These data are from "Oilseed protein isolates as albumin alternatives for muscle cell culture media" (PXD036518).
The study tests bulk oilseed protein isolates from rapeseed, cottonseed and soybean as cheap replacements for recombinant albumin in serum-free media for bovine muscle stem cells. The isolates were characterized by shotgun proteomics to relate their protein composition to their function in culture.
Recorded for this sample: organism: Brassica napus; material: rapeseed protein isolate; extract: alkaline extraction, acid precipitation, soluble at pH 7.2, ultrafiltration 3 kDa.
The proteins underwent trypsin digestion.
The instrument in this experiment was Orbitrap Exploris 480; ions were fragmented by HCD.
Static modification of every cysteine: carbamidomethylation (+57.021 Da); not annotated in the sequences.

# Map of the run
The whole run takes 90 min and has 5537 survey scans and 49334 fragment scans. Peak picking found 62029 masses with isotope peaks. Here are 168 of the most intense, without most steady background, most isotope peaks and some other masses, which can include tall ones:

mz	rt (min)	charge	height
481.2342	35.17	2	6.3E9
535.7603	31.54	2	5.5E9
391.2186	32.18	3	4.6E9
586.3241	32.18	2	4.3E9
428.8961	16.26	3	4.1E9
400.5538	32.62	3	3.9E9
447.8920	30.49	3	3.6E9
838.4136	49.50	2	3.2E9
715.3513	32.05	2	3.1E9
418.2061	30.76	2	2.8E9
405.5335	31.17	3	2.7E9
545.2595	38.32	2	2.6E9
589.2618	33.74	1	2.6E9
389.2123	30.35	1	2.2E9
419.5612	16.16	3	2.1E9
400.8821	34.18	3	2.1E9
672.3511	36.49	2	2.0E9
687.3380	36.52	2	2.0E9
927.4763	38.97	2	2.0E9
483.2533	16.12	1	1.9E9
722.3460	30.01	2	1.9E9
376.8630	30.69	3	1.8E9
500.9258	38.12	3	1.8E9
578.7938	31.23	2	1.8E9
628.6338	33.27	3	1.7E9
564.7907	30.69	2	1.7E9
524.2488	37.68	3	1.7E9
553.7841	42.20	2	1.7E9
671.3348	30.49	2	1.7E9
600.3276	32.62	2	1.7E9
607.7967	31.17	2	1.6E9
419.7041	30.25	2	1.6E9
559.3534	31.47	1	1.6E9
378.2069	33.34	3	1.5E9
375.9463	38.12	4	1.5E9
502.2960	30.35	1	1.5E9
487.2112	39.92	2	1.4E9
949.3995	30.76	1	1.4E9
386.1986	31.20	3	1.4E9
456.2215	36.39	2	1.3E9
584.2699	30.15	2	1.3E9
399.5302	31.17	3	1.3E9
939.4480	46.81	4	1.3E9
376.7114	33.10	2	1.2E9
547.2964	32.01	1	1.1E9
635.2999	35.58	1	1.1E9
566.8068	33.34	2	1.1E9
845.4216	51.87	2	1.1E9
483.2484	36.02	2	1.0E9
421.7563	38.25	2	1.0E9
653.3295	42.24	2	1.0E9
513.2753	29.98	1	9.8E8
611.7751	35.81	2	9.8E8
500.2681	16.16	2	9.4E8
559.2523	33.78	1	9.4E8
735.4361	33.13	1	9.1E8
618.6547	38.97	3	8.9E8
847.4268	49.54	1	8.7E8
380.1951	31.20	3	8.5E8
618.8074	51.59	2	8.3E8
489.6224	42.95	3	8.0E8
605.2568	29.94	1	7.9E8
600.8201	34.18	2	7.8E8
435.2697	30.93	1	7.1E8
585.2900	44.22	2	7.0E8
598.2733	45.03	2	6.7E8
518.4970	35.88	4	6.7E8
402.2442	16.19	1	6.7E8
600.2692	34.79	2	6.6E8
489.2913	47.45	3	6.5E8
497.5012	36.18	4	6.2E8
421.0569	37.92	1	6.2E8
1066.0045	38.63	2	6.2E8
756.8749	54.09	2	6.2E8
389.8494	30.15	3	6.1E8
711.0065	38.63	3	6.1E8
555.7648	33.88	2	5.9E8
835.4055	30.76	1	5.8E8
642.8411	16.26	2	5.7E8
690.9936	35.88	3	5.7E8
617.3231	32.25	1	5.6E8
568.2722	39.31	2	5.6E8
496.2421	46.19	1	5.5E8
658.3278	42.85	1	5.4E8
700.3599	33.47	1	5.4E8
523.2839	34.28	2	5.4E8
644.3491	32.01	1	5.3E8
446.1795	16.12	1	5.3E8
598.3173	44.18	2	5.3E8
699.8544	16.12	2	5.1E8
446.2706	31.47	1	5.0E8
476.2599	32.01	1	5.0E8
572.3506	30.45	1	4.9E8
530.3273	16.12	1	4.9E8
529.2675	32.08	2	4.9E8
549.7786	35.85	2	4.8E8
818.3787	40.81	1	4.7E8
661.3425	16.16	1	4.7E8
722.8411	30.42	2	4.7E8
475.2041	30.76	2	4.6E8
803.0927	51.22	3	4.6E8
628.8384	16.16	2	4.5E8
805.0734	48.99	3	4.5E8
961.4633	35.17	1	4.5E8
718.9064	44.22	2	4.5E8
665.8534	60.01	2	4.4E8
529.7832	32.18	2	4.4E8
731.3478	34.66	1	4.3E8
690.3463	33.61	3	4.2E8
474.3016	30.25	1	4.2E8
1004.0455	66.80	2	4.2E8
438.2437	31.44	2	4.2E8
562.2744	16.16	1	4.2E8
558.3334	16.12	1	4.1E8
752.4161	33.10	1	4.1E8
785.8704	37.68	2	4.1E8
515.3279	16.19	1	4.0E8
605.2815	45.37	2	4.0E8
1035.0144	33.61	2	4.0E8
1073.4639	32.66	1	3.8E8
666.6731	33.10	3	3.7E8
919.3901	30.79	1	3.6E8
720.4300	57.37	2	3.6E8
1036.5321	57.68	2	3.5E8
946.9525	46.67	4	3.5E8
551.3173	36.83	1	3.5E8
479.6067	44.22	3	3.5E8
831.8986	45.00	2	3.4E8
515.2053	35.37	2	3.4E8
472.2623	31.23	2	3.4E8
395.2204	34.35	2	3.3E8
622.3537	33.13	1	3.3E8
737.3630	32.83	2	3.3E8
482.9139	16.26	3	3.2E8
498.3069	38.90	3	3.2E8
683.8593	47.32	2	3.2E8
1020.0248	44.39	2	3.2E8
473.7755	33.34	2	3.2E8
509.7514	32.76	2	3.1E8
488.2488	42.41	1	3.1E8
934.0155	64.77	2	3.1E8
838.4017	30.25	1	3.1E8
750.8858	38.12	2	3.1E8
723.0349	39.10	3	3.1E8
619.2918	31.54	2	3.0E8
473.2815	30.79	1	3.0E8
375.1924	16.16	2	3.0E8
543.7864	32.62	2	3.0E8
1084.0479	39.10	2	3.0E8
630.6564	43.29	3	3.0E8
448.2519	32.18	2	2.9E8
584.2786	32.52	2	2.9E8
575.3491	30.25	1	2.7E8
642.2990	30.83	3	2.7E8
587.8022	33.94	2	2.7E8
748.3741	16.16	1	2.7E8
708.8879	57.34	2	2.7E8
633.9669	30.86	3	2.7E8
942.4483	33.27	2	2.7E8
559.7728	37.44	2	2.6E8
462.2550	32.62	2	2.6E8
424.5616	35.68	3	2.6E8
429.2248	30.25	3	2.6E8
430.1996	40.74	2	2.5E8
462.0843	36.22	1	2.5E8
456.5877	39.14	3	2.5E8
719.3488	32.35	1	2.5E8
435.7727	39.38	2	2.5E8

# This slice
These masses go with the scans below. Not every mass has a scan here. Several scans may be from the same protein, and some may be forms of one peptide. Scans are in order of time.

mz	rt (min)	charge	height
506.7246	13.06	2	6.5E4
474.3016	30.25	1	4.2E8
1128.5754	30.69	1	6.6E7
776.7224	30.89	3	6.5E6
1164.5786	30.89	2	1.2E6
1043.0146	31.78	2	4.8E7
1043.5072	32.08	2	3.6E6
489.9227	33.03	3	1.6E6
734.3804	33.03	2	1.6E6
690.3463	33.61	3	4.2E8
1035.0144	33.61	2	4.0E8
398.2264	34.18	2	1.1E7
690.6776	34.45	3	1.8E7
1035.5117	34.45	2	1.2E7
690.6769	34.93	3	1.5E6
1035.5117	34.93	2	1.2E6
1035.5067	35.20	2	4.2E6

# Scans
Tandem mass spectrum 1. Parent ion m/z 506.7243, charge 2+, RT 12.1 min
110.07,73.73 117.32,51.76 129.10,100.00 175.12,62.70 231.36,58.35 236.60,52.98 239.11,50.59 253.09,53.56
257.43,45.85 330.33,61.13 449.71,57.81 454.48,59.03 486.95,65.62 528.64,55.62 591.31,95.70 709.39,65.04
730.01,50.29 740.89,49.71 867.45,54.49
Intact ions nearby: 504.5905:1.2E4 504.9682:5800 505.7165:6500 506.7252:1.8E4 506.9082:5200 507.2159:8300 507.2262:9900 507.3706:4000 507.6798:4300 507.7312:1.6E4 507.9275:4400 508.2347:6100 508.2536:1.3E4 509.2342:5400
Peak identities: nothing assigned
Candidate sequences: no reliable match

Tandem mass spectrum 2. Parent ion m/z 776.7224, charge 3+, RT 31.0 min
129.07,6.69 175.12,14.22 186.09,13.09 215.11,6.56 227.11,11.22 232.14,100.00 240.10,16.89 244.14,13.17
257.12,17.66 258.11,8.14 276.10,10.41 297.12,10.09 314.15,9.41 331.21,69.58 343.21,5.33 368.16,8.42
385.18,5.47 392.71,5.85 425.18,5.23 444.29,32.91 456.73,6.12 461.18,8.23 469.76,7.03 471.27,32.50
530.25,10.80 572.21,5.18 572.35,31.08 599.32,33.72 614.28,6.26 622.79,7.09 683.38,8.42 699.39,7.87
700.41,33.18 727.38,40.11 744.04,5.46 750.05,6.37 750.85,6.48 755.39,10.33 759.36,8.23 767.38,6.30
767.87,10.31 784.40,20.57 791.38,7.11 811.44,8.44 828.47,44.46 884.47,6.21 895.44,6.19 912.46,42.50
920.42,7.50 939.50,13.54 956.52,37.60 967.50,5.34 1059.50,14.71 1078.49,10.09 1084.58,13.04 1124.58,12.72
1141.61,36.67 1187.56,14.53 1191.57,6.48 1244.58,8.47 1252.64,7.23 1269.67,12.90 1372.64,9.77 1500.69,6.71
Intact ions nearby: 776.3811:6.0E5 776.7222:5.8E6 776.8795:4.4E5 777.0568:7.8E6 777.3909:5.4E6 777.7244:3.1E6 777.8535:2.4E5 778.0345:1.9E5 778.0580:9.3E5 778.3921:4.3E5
Peak identities: 175.12 is y1 | 232.14 is y2 | 331.21 is y3 | 444.29 is y4 | 572.35 is y5 | 700.41 is y6 | 828.47 is y7 | 956.52 is y8 | 1084.58 is y9 | 1141.61 is y10 | 1269.67 is y11 | 244.14 is b2 | 343.21 is b3 | 471.27 is b4 | 599.32 is b5 | 727.38 is b6 | 784.40 is b7 | 392.71 is b7^2 | 912.46 is b8 | 456.73 is b8^2 | 1059.50 is b9 | 530.25 is b9^2 | 1187.56 is b10 | 1244.58 is b11 | 622.79 is b11^2 | 1372.64 is b12 | 1500.69 is b13 | 750.85 is b13^2 | 215.11 is y2-17 | 683.38 is y6-17 | 811.44 is y7-17 | 939.50 is y8-17 | 1124.58 is y10-17 | 1252.64 is y11-17 | 227.11 is b2-17 | 767.38 is b7-17 | 895.44 is b8-17 | 614.28 is b11-17^2 | 699.39 is a6 | 884.47 is a8 | 755.39 is p-64^3 | 186.09 is internal QG | 257.12 is internal QQ | 276.10 is internal QM[Oxidation] | 314.15 is internal QQG | 385.18 is internal QQQ | 461.18 is internal QGQM[Oxidation]
Candidate sequences:
* SRVQQQGQM[Oxidation]QGQQQQQIVGR: almost certain
Protein: BnaC01g19310D protein (BnaC01g19310D, A0A078GVU3)

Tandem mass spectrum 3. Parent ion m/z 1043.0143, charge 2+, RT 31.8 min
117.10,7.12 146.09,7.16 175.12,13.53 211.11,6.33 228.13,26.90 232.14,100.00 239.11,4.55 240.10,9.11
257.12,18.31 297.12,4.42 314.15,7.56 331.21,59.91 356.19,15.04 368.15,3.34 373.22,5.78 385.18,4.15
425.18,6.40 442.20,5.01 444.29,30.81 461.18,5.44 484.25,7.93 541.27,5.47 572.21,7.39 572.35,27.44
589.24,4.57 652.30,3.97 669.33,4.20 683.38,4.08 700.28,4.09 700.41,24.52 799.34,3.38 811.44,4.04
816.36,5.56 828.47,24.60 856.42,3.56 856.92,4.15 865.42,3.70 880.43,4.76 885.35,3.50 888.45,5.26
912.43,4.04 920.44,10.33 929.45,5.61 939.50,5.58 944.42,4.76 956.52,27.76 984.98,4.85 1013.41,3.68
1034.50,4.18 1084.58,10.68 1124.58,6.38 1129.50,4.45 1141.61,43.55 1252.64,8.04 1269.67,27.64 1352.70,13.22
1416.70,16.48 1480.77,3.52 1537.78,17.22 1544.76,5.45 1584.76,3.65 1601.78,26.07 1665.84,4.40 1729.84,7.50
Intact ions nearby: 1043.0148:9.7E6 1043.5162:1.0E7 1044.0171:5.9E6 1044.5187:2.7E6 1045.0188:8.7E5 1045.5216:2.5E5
Relative to scan 2, the neutral mass is about 243.13 Da lighter. The peaks in common include scan 2's y4, y5, y6, y7, y8, y9, y10 and y11. Moved by the same mass: that scan's b4 to 228.13 (b2 here), b5 to 356.19 (b3 here), b6 to 484.25 (b4 here), b7 to 541.27 (b5 here), b8 to 669.33 (b6 here).
Peak identities: 175.12 is y1 | 232.14 is y2 | 331.21 is y3 | 444.29 is y4 | 572.35 is y5 | 700.41 is y6 | 828.47 is y7 | 956.52 is y8 | 1084.58 is y9 | 1141.61 is y10 | 1269.67 is y11 | 1416.70 is y12 | 1544.76 is y13 | 1601.78 is y14 | 1729.84 is y15 | 865.42 is y15^2 | 929.45 is y16^2 | 228.13 is b2 | 356.19 is b3 | 484.25 is b4 | 541.27 is b5 | 669.33 is b6 | 816.36 is b7 | 944.42 is b8 | 1129.50 is b10 | 683.38 is y6-17 | 811.44 is y7-17 | 939.50 is y8-17 | 1124.58 is y10-17 | 1252.64 is y11-17 | 1352.70 is y12-64 | 1480.77 is y13-64 | 1537.78 is y14-64 | 1584.76 is y14-17 | 1665.84 is y15-64 | 211.11 is b2-17 | 652.30 is b6-17 | 799.34 is b7-17 | 880.43 is b8-64 | 1034.50 is p-17^2 | 257.12 is internal QQ | 314.15 is internal QQG | 385.18 is internal QQQ | 442.20 is internal QQQG | 461.18 is internal QGQM[Oxidation]
Candidate sequences:
* VQQQGQM[Oxidation]QGQQQQQIVGR: almost certain
Protein: BnaC01g19310D protein (BnaC01g19310D, A0A078GVU3)

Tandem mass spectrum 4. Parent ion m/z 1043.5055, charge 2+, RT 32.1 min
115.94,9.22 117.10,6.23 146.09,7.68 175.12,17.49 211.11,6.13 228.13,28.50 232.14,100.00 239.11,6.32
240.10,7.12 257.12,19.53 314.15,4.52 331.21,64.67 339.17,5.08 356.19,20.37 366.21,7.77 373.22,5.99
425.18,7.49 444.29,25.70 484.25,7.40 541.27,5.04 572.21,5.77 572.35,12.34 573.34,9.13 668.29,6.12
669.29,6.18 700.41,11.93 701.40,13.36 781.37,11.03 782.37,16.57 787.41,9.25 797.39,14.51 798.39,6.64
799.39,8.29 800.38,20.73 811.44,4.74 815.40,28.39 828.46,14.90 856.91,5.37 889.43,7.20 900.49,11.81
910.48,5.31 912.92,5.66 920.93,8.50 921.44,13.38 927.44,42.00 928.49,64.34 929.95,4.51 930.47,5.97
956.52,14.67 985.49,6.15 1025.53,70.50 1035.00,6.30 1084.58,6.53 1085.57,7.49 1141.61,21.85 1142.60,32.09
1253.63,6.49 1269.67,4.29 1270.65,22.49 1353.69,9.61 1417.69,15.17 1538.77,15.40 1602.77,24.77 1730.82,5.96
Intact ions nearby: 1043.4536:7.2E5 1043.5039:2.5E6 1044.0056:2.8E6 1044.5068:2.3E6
Against scan 3, the neutral mass is about 0.98 Da heavier. Recurring here: that scan's y3, y4, y5, y6, y7, y8, y9 and y10. Shifted by that mass, divided by the ion's charge: scan 3's y11 to 1270.65, y12 to 1417.69, y14 to 1602.77, y15 to 1730.82, y16^2 to 929.95.
Peak identities: 175.12 is y1 | 232.14 is y2 | 331.21 is y3 | 444.29 is y4 | 572.35 is y5 | 700.41 is y6 | 828.46 is y7 | 956.52 is y8 | 1084.58 is y9 | 1141.61 is y10 | 1270.65 is y11 | 1417.69 is y12 | 1602.77 is y14 | 1730.82 is y15 | 929.95 is y16^2 | 228.13 is b2 | 356.19 is b3 | 484.25 is b4 | 541.27 is b5 | 811.44 is y7-17 | 1253.63 is y11-17 | 1353.69 is y12-64 | 1538.77 is y14-64 | 211.11 is b2-17 | 339.17 is b3-17 | 1035.00 is p-17^2 | 257.12 is internal QQ | 314.15 is internal QQG
Candidate sequences:
* VQQQGQM[Oxidation]Q[Deamidated]GQQQQQIVGR: more likely than not
* VQQQGQM[Oxidation]QGQ[Deamidated]QQQQIVGR: less likely
Protein: BnaC01g19310D protein (BnaC01g19310D, A0A078GVU3)

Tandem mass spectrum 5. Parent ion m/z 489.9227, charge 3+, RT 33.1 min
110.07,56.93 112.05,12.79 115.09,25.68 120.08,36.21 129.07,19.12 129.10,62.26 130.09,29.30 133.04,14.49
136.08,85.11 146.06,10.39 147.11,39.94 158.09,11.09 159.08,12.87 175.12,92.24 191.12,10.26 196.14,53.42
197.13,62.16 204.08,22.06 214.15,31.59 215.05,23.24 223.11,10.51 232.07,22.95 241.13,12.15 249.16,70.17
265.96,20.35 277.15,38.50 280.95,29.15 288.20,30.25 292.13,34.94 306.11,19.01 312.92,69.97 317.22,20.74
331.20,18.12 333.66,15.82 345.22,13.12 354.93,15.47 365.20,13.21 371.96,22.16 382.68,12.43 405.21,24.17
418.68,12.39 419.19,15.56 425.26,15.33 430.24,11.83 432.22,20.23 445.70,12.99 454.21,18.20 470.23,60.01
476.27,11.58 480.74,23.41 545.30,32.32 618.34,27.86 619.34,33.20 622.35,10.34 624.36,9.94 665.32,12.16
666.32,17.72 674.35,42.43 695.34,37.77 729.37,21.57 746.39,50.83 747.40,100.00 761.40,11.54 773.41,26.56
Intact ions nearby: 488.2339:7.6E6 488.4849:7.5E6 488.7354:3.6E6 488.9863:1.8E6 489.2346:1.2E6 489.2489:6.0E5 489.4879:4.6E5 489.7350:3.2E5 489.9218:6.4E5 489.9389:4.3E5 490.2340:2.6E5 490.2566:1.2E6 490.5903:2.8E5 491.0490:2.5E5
Peak identities: 175.12 is y1 | 432.22 is y3 | 545.30 is y4 | 674.35 is y5 | 773.41 is y6 | 470.23 is b4 | 695.34 is b6 | 158.09 is y1-17 | 241.13 is b2-17
Candidate sequences:
* TRPDPQVEIQER: almost certain
Protein: RING-type E3 ubiquitin transferase (HID58_081245, A0ABQ7Y785)

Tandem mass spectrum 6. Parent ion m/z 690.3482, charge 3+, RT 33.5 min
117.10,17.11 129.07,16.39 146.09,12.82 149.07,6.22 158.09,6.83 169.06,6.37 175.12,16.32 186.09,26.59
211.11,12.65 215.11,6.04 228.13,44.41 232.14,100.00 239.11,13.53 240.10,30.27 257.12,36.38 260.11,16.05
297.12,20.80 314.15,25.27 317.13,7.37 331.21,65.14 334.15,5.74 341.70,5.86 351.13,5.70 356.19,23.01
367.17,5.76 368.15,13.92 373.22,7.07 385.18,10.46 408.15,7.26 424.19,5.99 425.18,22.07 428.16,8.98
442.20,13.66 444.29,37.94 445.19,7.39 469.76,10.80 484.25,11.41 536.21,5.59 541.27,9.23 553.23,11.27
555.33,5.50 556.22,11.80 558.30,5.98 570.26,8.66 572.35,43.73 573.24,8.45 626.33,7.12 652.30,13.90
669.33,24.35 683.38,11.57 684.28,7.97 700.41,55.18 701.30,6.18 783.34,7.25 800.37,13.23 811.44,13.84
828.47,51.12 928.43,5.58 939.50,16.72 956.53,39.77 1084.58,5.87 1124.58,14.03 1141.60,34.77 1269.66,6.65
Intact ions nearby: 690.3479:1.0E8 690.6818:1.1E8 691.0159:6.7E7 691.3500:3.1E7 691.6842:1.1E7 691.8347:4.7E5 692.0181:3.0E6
Relative to scan 3, the neutral mass is about 15.99 Da lighter. Recurring here: that scan's y4, y5, y6, y7, y8, y9, y10 and y11. Moved by the same mass: that scan's b7 to 800.37, b8 to 928.43.
Peak identities: 175.12 is y1 | 232.14 is y2 | 331.21 is y3 | 444.29 is y4 | 572.35 is y5 | 700.41 is y6 | 828.47 is y7 | 956.53 is y8 | 1084.58 is y9 | 1141.60 is y10 | 1269.66 is y11 | 228.13 is b2 | 356.19 is b3 | 484.25 is b4 | 541.27 is b5 | 669.33 is b6 | 800.37 is b7 | 928.43 is b8 | 158.09 is y1-17 | 215.11 is y2-17 | 555.33 is y5-17 | 683.38 is y6-17 | 811.44 is y7-17 | 939.50 is y8-17 | 1124.58 is y10-17 | 211.11 is b2-17 | 652.30 is b6-17 | 783.34 is b7-17 | 186.09 is internal QG | 257.12 is internal QQ | 260.11 is internal QM | 314.15 is internal QQG | 317.13 is internal GQM | 385.18 is internal QQQ | 442.20 is internal QQQG | 445.19 is internal QGQM
Candidate sequences:
* VQQQGQMQGQQQQQIVGR: almost certain
Protein: BnaC01g19310D protein (BnaC01g19310D, A0A078GVU3)

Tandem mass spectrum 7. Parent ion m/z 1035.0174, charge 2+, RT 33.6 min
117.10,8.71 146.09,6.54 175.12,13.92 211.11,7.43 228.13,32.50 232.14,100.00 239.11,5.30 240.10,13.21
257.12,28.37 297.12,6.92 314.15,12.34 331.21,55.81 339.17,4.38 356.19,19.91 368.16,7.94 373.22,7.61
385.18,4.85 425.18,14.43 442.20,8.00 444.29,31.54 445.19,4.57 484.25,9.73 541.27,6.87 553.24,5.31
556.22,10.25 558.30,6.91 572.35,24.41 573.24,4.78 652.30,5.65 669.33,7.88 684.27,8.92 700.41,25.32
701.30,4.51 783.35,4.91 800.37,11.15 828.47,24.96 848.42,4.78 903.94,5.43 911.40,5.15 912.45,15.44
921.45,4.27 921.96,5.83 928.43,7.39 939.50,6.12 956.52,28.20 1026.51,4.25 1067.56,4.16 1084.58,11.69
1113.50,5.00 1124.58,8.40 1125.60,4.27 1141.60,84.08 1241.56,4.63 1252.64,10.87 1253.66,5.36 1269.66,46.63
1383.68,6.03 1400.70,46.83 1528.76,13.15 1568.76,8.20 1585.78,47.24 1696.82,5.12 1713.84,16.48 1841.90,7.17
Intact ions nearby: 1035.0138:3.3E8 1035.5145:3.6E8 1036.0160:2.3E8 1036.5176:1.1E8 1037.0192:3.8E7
The same neutral mass as scan 6, at another charge and at about the same time. Shared peaks include that scan's y4, y5, y6, y7, y8, y9, y10 and y11.
Peak identities: 175.12 is y1 | 232.14 is y2 | 331.21 is y3 | 444.29 is y4 | 572.35 is y5 | 700.41 is y6 | 828.47 is y7 | 956.52 is y8 | 1084.58 is y9 | 1141.60 is y10 | 1269.66 is y11 | 1400.70 is y12 | 1528.76 is y13 | 1585.78 is y14 | 1713.84 is y15 | 1841.90 is y16 | 921.45 is y16^2 | 228.13 is b2 | 356.19 is b3 | 484.25 is b4 | 541.27 is b5 | 669.33 is b6 | 800.37 is b7 | 928.43 is b8 | 1113.50 is b10 | 1241.56 is b11 | 939.50 is y8-17 | 1067.56 is y9-17 | 1124.58 is y10-17 | 1252.64 is y11-17 | 1383.68 is y12-17 | 1568.76 is y14-17 | 1696.82 is y15-17 | 211.11 is b2-17 | 339.17 is b3-17 | 652.30 is b6-17 | 783.35 is b7-17 | 911.40 is b8-17 | 1026.51 is p-17^2 | 257.12 is internal QQ | 314.15 is internal QQG | 385.18 is internal QQQ | 442.20 is internal QQQG | 445.19 is internal QGQM | 921.96 is y16^2 M+1
Candidate sequences:
* VQQQGQMQGQQQQQIVGR: almost certain
Protein: BnaC01g19310D protein (BnaC01g19310D, A0A078GVU3)

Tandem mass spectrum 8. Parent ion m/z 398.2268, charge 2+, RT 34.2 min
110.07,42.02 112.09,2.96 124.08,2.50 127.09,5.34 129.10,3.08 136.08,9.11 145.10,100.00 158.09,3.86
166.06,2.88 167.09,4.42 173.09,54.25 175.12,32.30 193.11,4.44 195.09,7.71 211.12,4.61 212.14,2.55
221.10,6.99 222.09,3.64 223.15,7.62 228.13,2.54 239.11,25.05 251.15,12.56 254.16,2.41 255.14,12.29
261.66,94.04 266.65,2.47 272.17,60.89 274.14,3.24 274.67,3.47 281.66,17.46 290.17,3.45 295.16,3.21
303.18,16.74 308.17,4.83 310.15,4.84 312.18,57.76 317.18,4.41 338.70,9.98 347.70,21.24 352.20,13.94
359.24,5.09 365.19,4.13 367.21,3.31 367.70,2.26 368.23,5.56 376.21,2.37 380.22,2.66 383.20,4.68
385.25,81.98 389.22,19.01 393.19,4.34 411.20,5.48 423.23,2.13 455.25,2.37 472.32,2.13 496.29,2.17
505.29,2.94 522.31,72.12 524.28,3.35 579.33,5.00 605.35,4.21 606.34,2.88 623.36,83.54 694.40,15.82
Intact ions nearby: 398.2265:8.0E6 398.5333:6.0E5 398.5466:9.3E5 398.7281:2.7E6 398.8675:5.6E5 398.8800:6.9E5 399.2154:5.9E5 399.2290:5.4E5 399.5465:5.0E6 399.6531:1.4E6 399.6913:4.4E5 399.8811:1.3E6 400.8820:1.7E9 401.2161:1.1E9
Peak identities: nothing assigned
Candidate sequences: none found

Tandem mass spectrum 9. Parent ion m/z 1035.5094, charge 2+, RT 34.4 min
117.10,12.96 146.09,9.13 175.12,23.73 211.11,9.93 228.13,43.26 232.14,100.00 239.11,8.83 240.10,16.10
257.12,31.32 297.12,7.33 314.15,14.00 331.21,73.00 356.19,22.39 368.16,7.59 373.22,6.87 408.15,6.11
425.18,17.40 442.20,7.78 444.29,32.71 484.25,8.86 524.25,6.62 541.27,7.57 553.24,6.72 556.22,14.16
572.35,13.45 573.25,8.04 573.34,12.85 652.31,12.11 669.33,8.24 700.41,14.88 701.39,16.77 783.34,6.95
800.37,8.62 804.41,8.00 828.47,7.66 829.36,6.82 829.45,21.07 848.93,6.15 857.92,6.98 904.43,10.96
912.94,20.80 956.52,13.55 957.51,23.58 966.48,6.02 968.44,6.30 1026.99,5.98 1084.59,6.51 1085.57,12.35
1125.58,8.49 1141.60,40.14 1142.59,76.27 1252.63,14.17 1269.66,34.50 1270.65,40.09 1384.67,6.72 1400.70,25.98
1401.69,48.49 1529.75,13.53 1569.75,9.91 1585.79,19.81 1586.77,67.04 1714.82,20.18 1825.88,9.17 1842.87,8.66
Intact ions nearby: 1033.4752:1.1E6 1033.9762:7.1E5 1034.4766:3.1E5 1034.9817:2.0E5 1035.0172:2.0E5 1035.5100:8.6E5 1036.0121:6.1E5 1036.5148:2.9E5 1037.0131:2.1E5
Peak identities: 175.12 is y1 | 232.14 is y2 | 331.21 is y3 | 444.29 is y4 | 572.35 is y5 | 700.41 is y6 | 829.45 is y7 | 957.51 is y8 | 1085.57 is y9 | 1142.59 is y10 | 1270.65 is y11 | 1401.69 is y12 | 1529.75 is y13 | 1586.77 is y14 | 1714.82 is y15 | 857.92 is y15^2 | 1842.87 is y16 | 228.13 is b2 | 356.19 is b3 | 484.25 is b4 | 541.27 is b5 | 669.33 is b6 | 800.37 is b7 | 1125.58 is y10-17 | 1384.67 is y12-17 | 1569.75 is y14-17 | 1825.88 is y16-17 | 211.11 is b2-17 | 524.25 is b5-17 | 652.31 is b6-17 | 783.34 is b7-17 | 968.44 is b9-17 | 1026.99 is p-17^2 | 257.12 is internal QQ | 314.15 is internal QQG | 442.20 is internal QQQG
Candidate sequences:
* VQQQGQMQGQQQ[Deamidated]QQIVGR: less likely
* VQQQGQMQGQQQQ[Deamidated]QIVGR: less likely
* VQQQGQMQGQQ[Deamidated]QQQIVGR: less likely
* VQQQGQMQGQQQQQ[Deamidated]IVGR: less likely
Protein: BnaC01g19310D protein (BnaC01g19310D, A0A078GVU3)

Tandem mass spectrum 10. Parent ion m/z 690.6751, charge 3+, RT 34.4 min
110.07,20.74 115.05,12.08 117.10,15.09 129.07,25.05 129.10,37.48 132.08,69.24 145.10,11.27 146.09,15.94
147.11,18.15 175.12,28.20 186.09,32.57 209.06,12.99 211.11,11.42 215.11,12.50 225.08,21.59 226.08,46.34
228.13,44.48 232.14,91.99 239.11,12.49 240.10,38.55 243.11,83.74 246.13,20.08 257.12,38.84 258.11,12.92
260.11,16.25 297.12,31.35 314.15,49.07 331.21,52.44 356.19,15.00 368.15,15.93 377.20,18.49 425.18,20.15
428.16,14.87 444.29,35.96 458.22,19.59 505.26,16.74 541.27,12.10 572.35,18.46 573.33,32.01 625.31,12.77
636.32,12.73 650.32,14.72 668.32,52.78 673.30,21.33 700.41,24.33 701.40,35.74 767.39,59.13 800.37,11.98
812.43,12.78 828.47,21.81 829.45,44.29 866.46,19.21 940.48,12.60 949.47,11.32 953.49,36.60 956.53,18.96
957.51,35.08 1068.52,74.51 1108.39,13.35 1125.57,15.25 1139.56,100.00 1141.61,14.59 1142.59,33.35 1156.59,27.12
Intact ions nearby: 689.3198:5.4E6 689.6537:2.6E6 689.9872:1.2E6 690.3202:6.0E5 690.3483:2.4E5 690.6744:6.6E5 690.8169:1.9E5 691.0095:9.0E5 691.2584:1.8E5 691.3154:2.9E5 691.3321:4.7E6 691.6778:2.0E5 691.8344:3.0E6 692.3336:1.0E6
Peak identities: 175.12 is y1 | 232.14 is y2 | 331.21 is y3 | 444.29 is y4 | 572.35 is y5 | 701.40 is y6 | 829.45 is y7 | 957.51 is y8 | 1142.59 is y10 | 228.13 is b2 | 356.19 is b3 | 541.27 is b5 | 800.37 is b7 | 215.11 is y2-17 | 812.43 is y7-17 | 940.48 is y8-17 | 1125.57 is y10-17 | 211.11 is b2-17 | 314.15 is internal QQG
Candidate sequences:
* VQQQGQMQGQQQQ[Deamidated]QIVGR: about even
* VQQQGQMQGQQQQQ[Deamidated]IVGR: less likely
* VQQQGQMQGQQQ[Deamidated]QQIVGR: less likely
Protein: BnaC01g19310D protein (BnaC01g19310D, A0A078GVU3)

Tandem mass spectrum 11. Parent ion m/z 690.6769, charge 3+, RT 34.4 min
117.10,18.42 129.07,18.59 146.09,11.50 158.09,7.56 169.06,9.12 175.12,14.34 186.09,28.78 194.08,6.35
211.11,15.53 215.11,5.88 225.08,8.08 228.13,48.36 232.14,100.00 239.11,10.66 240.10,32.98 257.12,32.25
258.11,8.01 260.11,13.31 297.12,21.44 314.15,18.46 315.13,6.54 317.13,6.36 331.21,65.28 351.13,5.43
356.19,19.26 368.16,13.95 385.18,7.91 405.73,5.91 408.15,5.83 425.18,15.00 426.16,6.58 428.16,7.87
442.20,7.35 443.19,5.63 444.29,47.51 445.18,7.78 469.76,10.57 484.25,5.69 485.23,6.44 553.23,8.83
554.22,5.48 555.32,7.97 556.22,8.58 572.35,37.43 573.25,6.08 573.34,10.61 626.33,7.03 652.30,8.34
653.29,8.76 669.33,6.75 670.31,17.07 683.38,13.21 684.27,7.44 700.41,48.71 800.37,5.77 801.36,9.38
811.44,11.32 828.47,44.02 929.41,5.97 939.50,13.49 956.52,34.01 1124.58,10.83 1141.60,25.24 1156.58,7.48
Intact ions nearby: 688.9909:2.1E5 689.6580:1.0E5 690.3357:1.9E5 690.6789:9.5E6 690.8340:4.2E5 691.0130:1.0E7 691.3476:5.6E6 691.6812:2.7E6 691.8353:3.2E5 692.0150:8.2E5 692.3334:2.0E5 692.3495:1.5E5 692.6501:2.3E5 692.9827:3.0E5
Peak identities: 175.12 is y1 | 232.14 is y2 | 331.21 is y3 | 444.29 is y4 | 572.35 is y5 | 700.41 is y6 | 828.47 is y7 | 956.52 is y8 | 1141.60 is y10 | 228.13 is b2 | 356.19 is b3 | 485.23 is b4 | 670.31 is b6 | 801.36 is b7 | 929.41 is b8 | 158.09 is y1-17 | 215.11 is y2-17 | 555.32 is y5-17 | 683.38 is y6-17 | 811.44 is y7-17 | 939.50 is y8-17 | 1124.58 is y10-17 | 211.11 is b2-17 | 652.30 is b6-18 | 653.29 is b6-17 | 186.09 is internal GQ | 257.12 is internal QQ | 258.11 is internal QQ[Deamidated] | 260.11 is internal QM | 314.15 is internal QGQ | 315.13 is internal QQ[Deamidated]G | 317.13 is internal GQM | 385.18 is internal QQQ | 442.20 is internal QGQQ | 443.19 is internal QQQ[Deamidated]G | 445.18 is internal GQMQ
Candidate sequences:
* VQQQ[Deamidated]GQMQGQQQQQIVGR: about even
* VQQQGQ[Deamidated]MQGQQQQQIVGR: about even
* VQQQGQMQ[Deamidated]GQQQQQIVGR: less likely
Protein: BnaC01g19310D protein (BnaC01g19310D, A0A078GVU3)

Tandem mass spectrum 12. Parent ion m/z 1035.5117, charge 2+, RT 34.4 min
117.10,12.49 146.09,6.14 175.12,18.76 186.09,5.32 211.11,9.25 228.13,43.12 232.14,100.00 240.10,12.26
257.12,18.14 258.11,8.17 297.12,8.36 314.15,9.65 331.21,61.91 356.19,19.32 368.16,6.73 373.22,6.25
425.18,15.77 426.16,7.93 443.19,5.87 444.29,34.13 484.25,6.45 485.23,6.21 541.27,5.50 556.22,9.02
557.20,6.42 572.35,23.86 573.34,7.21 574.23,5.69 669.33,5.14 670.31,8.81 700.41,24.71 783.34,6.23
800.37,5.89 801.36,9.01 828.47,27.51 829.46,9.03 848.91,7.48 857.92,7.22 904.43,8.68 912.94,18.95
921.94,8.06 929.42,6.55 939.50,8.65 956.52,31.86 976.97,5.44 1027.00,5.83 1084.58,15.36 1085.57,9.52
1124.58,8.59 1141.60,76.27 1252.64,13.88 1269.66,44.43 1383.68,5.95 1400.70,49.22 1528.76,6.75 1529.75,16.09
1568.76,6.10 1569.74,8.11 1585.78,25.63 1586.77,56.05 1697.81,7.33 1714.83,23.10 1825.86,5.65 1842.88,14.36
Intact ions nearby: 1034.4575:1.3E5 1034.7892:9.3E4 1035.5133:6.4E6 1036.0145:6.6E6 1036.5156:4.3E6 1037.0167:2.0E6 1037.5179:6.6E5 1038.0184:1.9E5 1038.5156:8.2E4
Against scan 6, the neutral mass is about 0.99 Da heavier. Recurring here: that scan's y4, y5, y6, y7, y8, y9, y10 and y11. Moved by the same mass: that scan's b6 to 670.31, b7 to 801.36, b8 to 929.42.
Peak identities: 175.12 is y1 | 232.14 is y2 | 331.21 is y3 | 444.29 is y4 | 572.35 is y5 | 700.41 is y6 | 828.47 is y7 | 956.52 is y8 | 1084.58 is y9 | 1141.60 is y10 | 1269.66 is y11 | 1400.70 is y12 | 1529.75 is y13 | 1586.77 is y14 | 1714.83 is y15 | 857.92 is y15^2 | 1842.88 is y16 | 921.94 is y16^2 | 228.13 is b2 | 356.19 is b3 | 484.25 is b4 | 541.27 is b5 | 670.31 is b6 | 801.36 is b7 | 929.42 is b8 | 939.50 is y8-17 | 1124.58 is y10-17 | 1252.64 is y11-17 | 1383.68 is y12-17 | 1569.74 is y14-17 | 1697.81 is y15-17 | 1825.86 is y16-17 | 211.11 is b2-17 | 783.34 is b7-18 | 1027.00 is p-17^2 | 186.09 is internal QG | 257.12 is internal QQ | 314.15 is internal QQG | 443.19 is internal QQGQ[Deamidated]
Candidate sequences:
* VQQQGQ[Deamidated]MQGQQQQQIVGR: almost certain
Protein: BnaC01g19310D protein (BnaC01g19310D, A0A078GVU3)

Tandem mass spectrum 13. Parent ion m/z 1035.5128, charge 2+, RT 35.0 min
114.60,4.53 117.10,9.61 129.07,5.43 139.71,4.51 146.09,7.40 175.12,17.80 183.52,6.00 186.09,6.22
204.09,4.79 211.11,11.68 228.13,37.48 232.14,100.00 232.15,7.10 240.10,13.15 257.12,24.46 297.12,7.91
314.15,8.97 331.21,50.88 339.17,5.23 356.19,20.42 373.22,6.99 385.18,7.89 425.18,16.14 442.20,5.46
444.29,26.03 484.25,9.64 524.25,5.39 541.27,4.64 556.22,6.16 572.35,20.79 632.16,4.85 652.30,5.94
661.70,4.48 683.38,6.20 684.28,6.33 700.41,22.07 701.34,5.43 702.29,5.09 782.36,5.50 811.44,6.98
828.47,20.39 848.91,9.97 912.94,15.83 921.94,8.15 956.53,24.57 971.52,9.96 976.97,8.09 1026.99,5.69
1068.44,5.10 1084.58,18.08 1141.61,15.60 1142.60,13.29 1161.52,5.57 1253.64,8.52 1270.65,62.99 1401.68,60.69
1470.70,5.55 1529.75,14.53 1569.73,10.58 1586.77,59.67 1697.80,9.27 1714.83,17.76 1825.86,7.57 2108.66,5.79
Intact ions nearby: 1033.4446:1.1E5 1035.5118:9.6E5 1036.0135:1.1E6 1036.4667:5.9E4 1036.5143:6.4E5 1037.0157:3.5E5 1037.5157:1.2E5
The same precursor as scan 12. A modification may sit on another residue here, which would move the fragments between the two sites. Recurring here: that scan's y7, y8, y9, y10, y13, y14, y15 and y16^2.
Peak identities: 175.12 is y1 | 232.14 is y2 | 331.21 is y3 | 444.29 is y4 | 572.35 is y5 | 700.41 is y6 | 828.47 is y7 | 956.53 is y8 | 1084.58 is y9 | 1141.61 is y10 | 1270.65 is y11 | 1401.68 is y12 | 701.34 is y12^2 | 1529.75 is y13 | 1586.77 is y14 | 1714.83 is y15 | 921.94 is y16^2 | 228.13 is b2 | 356.19 is b3 | 484.25 is b4 | 541.27 is b5 | 683.38 is y6-17 | 811.44 is y7-17 | 1569.73 is y14-17 | 1697.80 is y15-17 | 1825.86 is y16-17 | 211.11 is b2-17 | 339.17 is b3-17 | 524.25 is b5-17 | 652.30 is b6-17 | 782.36 is b7-18 | 1026.99 is p-17^2 | 186.09 is internal QG | 257.12 is internal QQ | 314.15 is internal QQG | 385.18 is internal QQQ | 442.20 is internal QQQG
Candidate sequences:
* VQQQGQMQ[Deamidated]GQQQQQIVGR: highly likely
* VQQQGQMQGQ[Deamidated]QQQQIVGR: less likely
Protein: BnaC01g19310D protein (BnaC01g19310D, A0A078GVU3)

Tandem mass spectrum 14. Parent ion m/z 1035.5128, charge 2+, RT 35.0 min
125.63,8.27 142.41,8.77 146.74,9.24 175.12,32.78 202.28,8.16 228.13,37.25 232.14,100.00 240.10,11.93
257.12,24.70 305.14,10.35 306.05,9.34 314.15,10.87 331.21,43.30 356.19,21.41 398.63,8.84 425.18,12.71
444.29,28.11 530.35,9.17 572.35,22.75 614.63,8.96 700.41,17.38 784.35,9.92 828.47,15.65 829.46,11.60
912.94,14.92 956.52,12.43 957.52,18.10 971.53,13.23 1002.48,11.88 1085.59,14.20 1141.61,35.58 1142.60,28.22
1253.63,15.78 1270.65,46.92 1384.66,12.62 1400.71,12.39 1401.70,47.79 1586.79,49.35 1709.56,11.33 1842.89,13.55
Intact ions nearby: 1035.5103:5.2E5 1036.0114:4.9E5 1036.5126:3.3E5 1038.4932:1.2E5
The same precursor as scan 13 and at about the same time. A modification may sit on another residue here, which would move the fragments between the two sites. Recurring here: that scan's y4, y5, y6, y7, y8, y11, y12 and y14.
Peak identities: 175.12 is y1 | 232.14 is y2 | 331.21 is y3 | 444.29 is y4 | 572.35 is y5 | 700.41 is y6 | 828.47 is y7 | 956.52 is y8 | 1142.60 is y10 | 1270.65 is y11 | 1401.70 is y12 | 1586.79 is y14 | 1842.89 is y16 | 228.13 is b2 | 356.19 is b3 | 1253.63 is y11-17 | 1384.66 is y12-17 | 257.12 is internal QQ | 314.15 is internal QQG
Candidate sequences:
* VQQQGQMQGQ[Deamidated]QQQQIVGR: about even
* VQQQGQMQGQQ[Deamidated]QQQIVGR: less likely
* VQQQGQMQ[Deamidated]GQQQQQIVGR: less likely
Protein: BnaC01g19310D protein (BnaC01g19310D, A0A078GVU3)

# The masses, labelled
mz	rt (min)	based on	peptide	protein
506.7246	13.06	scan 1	unknown	-
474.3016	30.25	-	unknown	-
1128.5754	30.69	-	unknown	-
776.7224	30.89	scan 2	SRVQQQGQM[Oxidation]QGQQQQQIVGR	BnaC01g19310D protein (A0A078GVU3)
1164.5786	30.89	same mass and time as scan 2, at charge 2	SRVQQQGQM[Oxidation]QGQQQQQIVGR	BnaC01g19310D protein (A0A078GVU3)
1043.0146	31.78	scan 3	VQQQGQM[Oxidation]QGQQQQQIVGR	BnaC01g19310D protein (A0A078GVU3)
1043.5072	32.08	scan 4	VQQQGQM[Oxidation]Q[Deamidated]GQQQQQIVGR (site uncertain)	BnaC01g19310D protein (A0A078GVU3)
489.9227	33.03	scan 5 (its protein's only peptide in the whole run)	TRPDPQVEIQER	RING-type E3 ubiquitin transferase (A0ABQ7Y785) (rests on one peptide)
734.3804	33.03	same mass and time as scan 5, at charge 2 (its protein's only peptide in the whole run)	TRPDPQVEIQER	RING-type E3 ubiquitin transferase (A0ABQ7Y785) (rests on one peptide)
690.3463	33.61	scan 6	VQQQGQMQGQQQQQIVGR	BnaC01g19310D protein (A0A078GVU3)
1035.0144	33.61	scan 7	VQQQGQMQGQQQQQIVGR	BnaC01g19310D protein (A0A078GVU3)
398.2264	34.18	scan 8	unknown	-
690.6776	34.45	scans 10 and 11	VQQQGQMQGQQQQ[Deamidated]QIVGR (site uncertain)	BnaC01g19310D protein (A0A078GVU3)
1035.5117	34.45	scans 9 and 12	VQQQGQ[Deamidated]MQGQQQQQIVGR	BnaC01g19310D protein (A0A078GVU3)
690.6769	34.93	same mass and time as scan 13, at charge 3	VQQQGQMQ[Deamidated]GQQQQQIVGR (site uncertain)	BnaC01g19310D protein (A0A078GVU3)
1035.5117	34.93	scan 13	VQQQGQMQ[Deamidated]GQQQQQIVGR (site uncertain)	BnaC01g19310D protein (A0A078GVU3)
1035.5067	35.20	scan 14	VQQQGQMQGQ[Deamidated]QQQQIVGR (site uncertain)	BnaC01g19310D protein (A0A078GVU3)

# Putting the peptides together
- Scans 2, 3, 4, 6, 7, 9, 10, 11, 12, 13 and 14: 2 peptides of BnaC01g19310D protein (BnaC01g19310D, A0A078GVU3). These scans cover residues 130-149 of its 180 residues.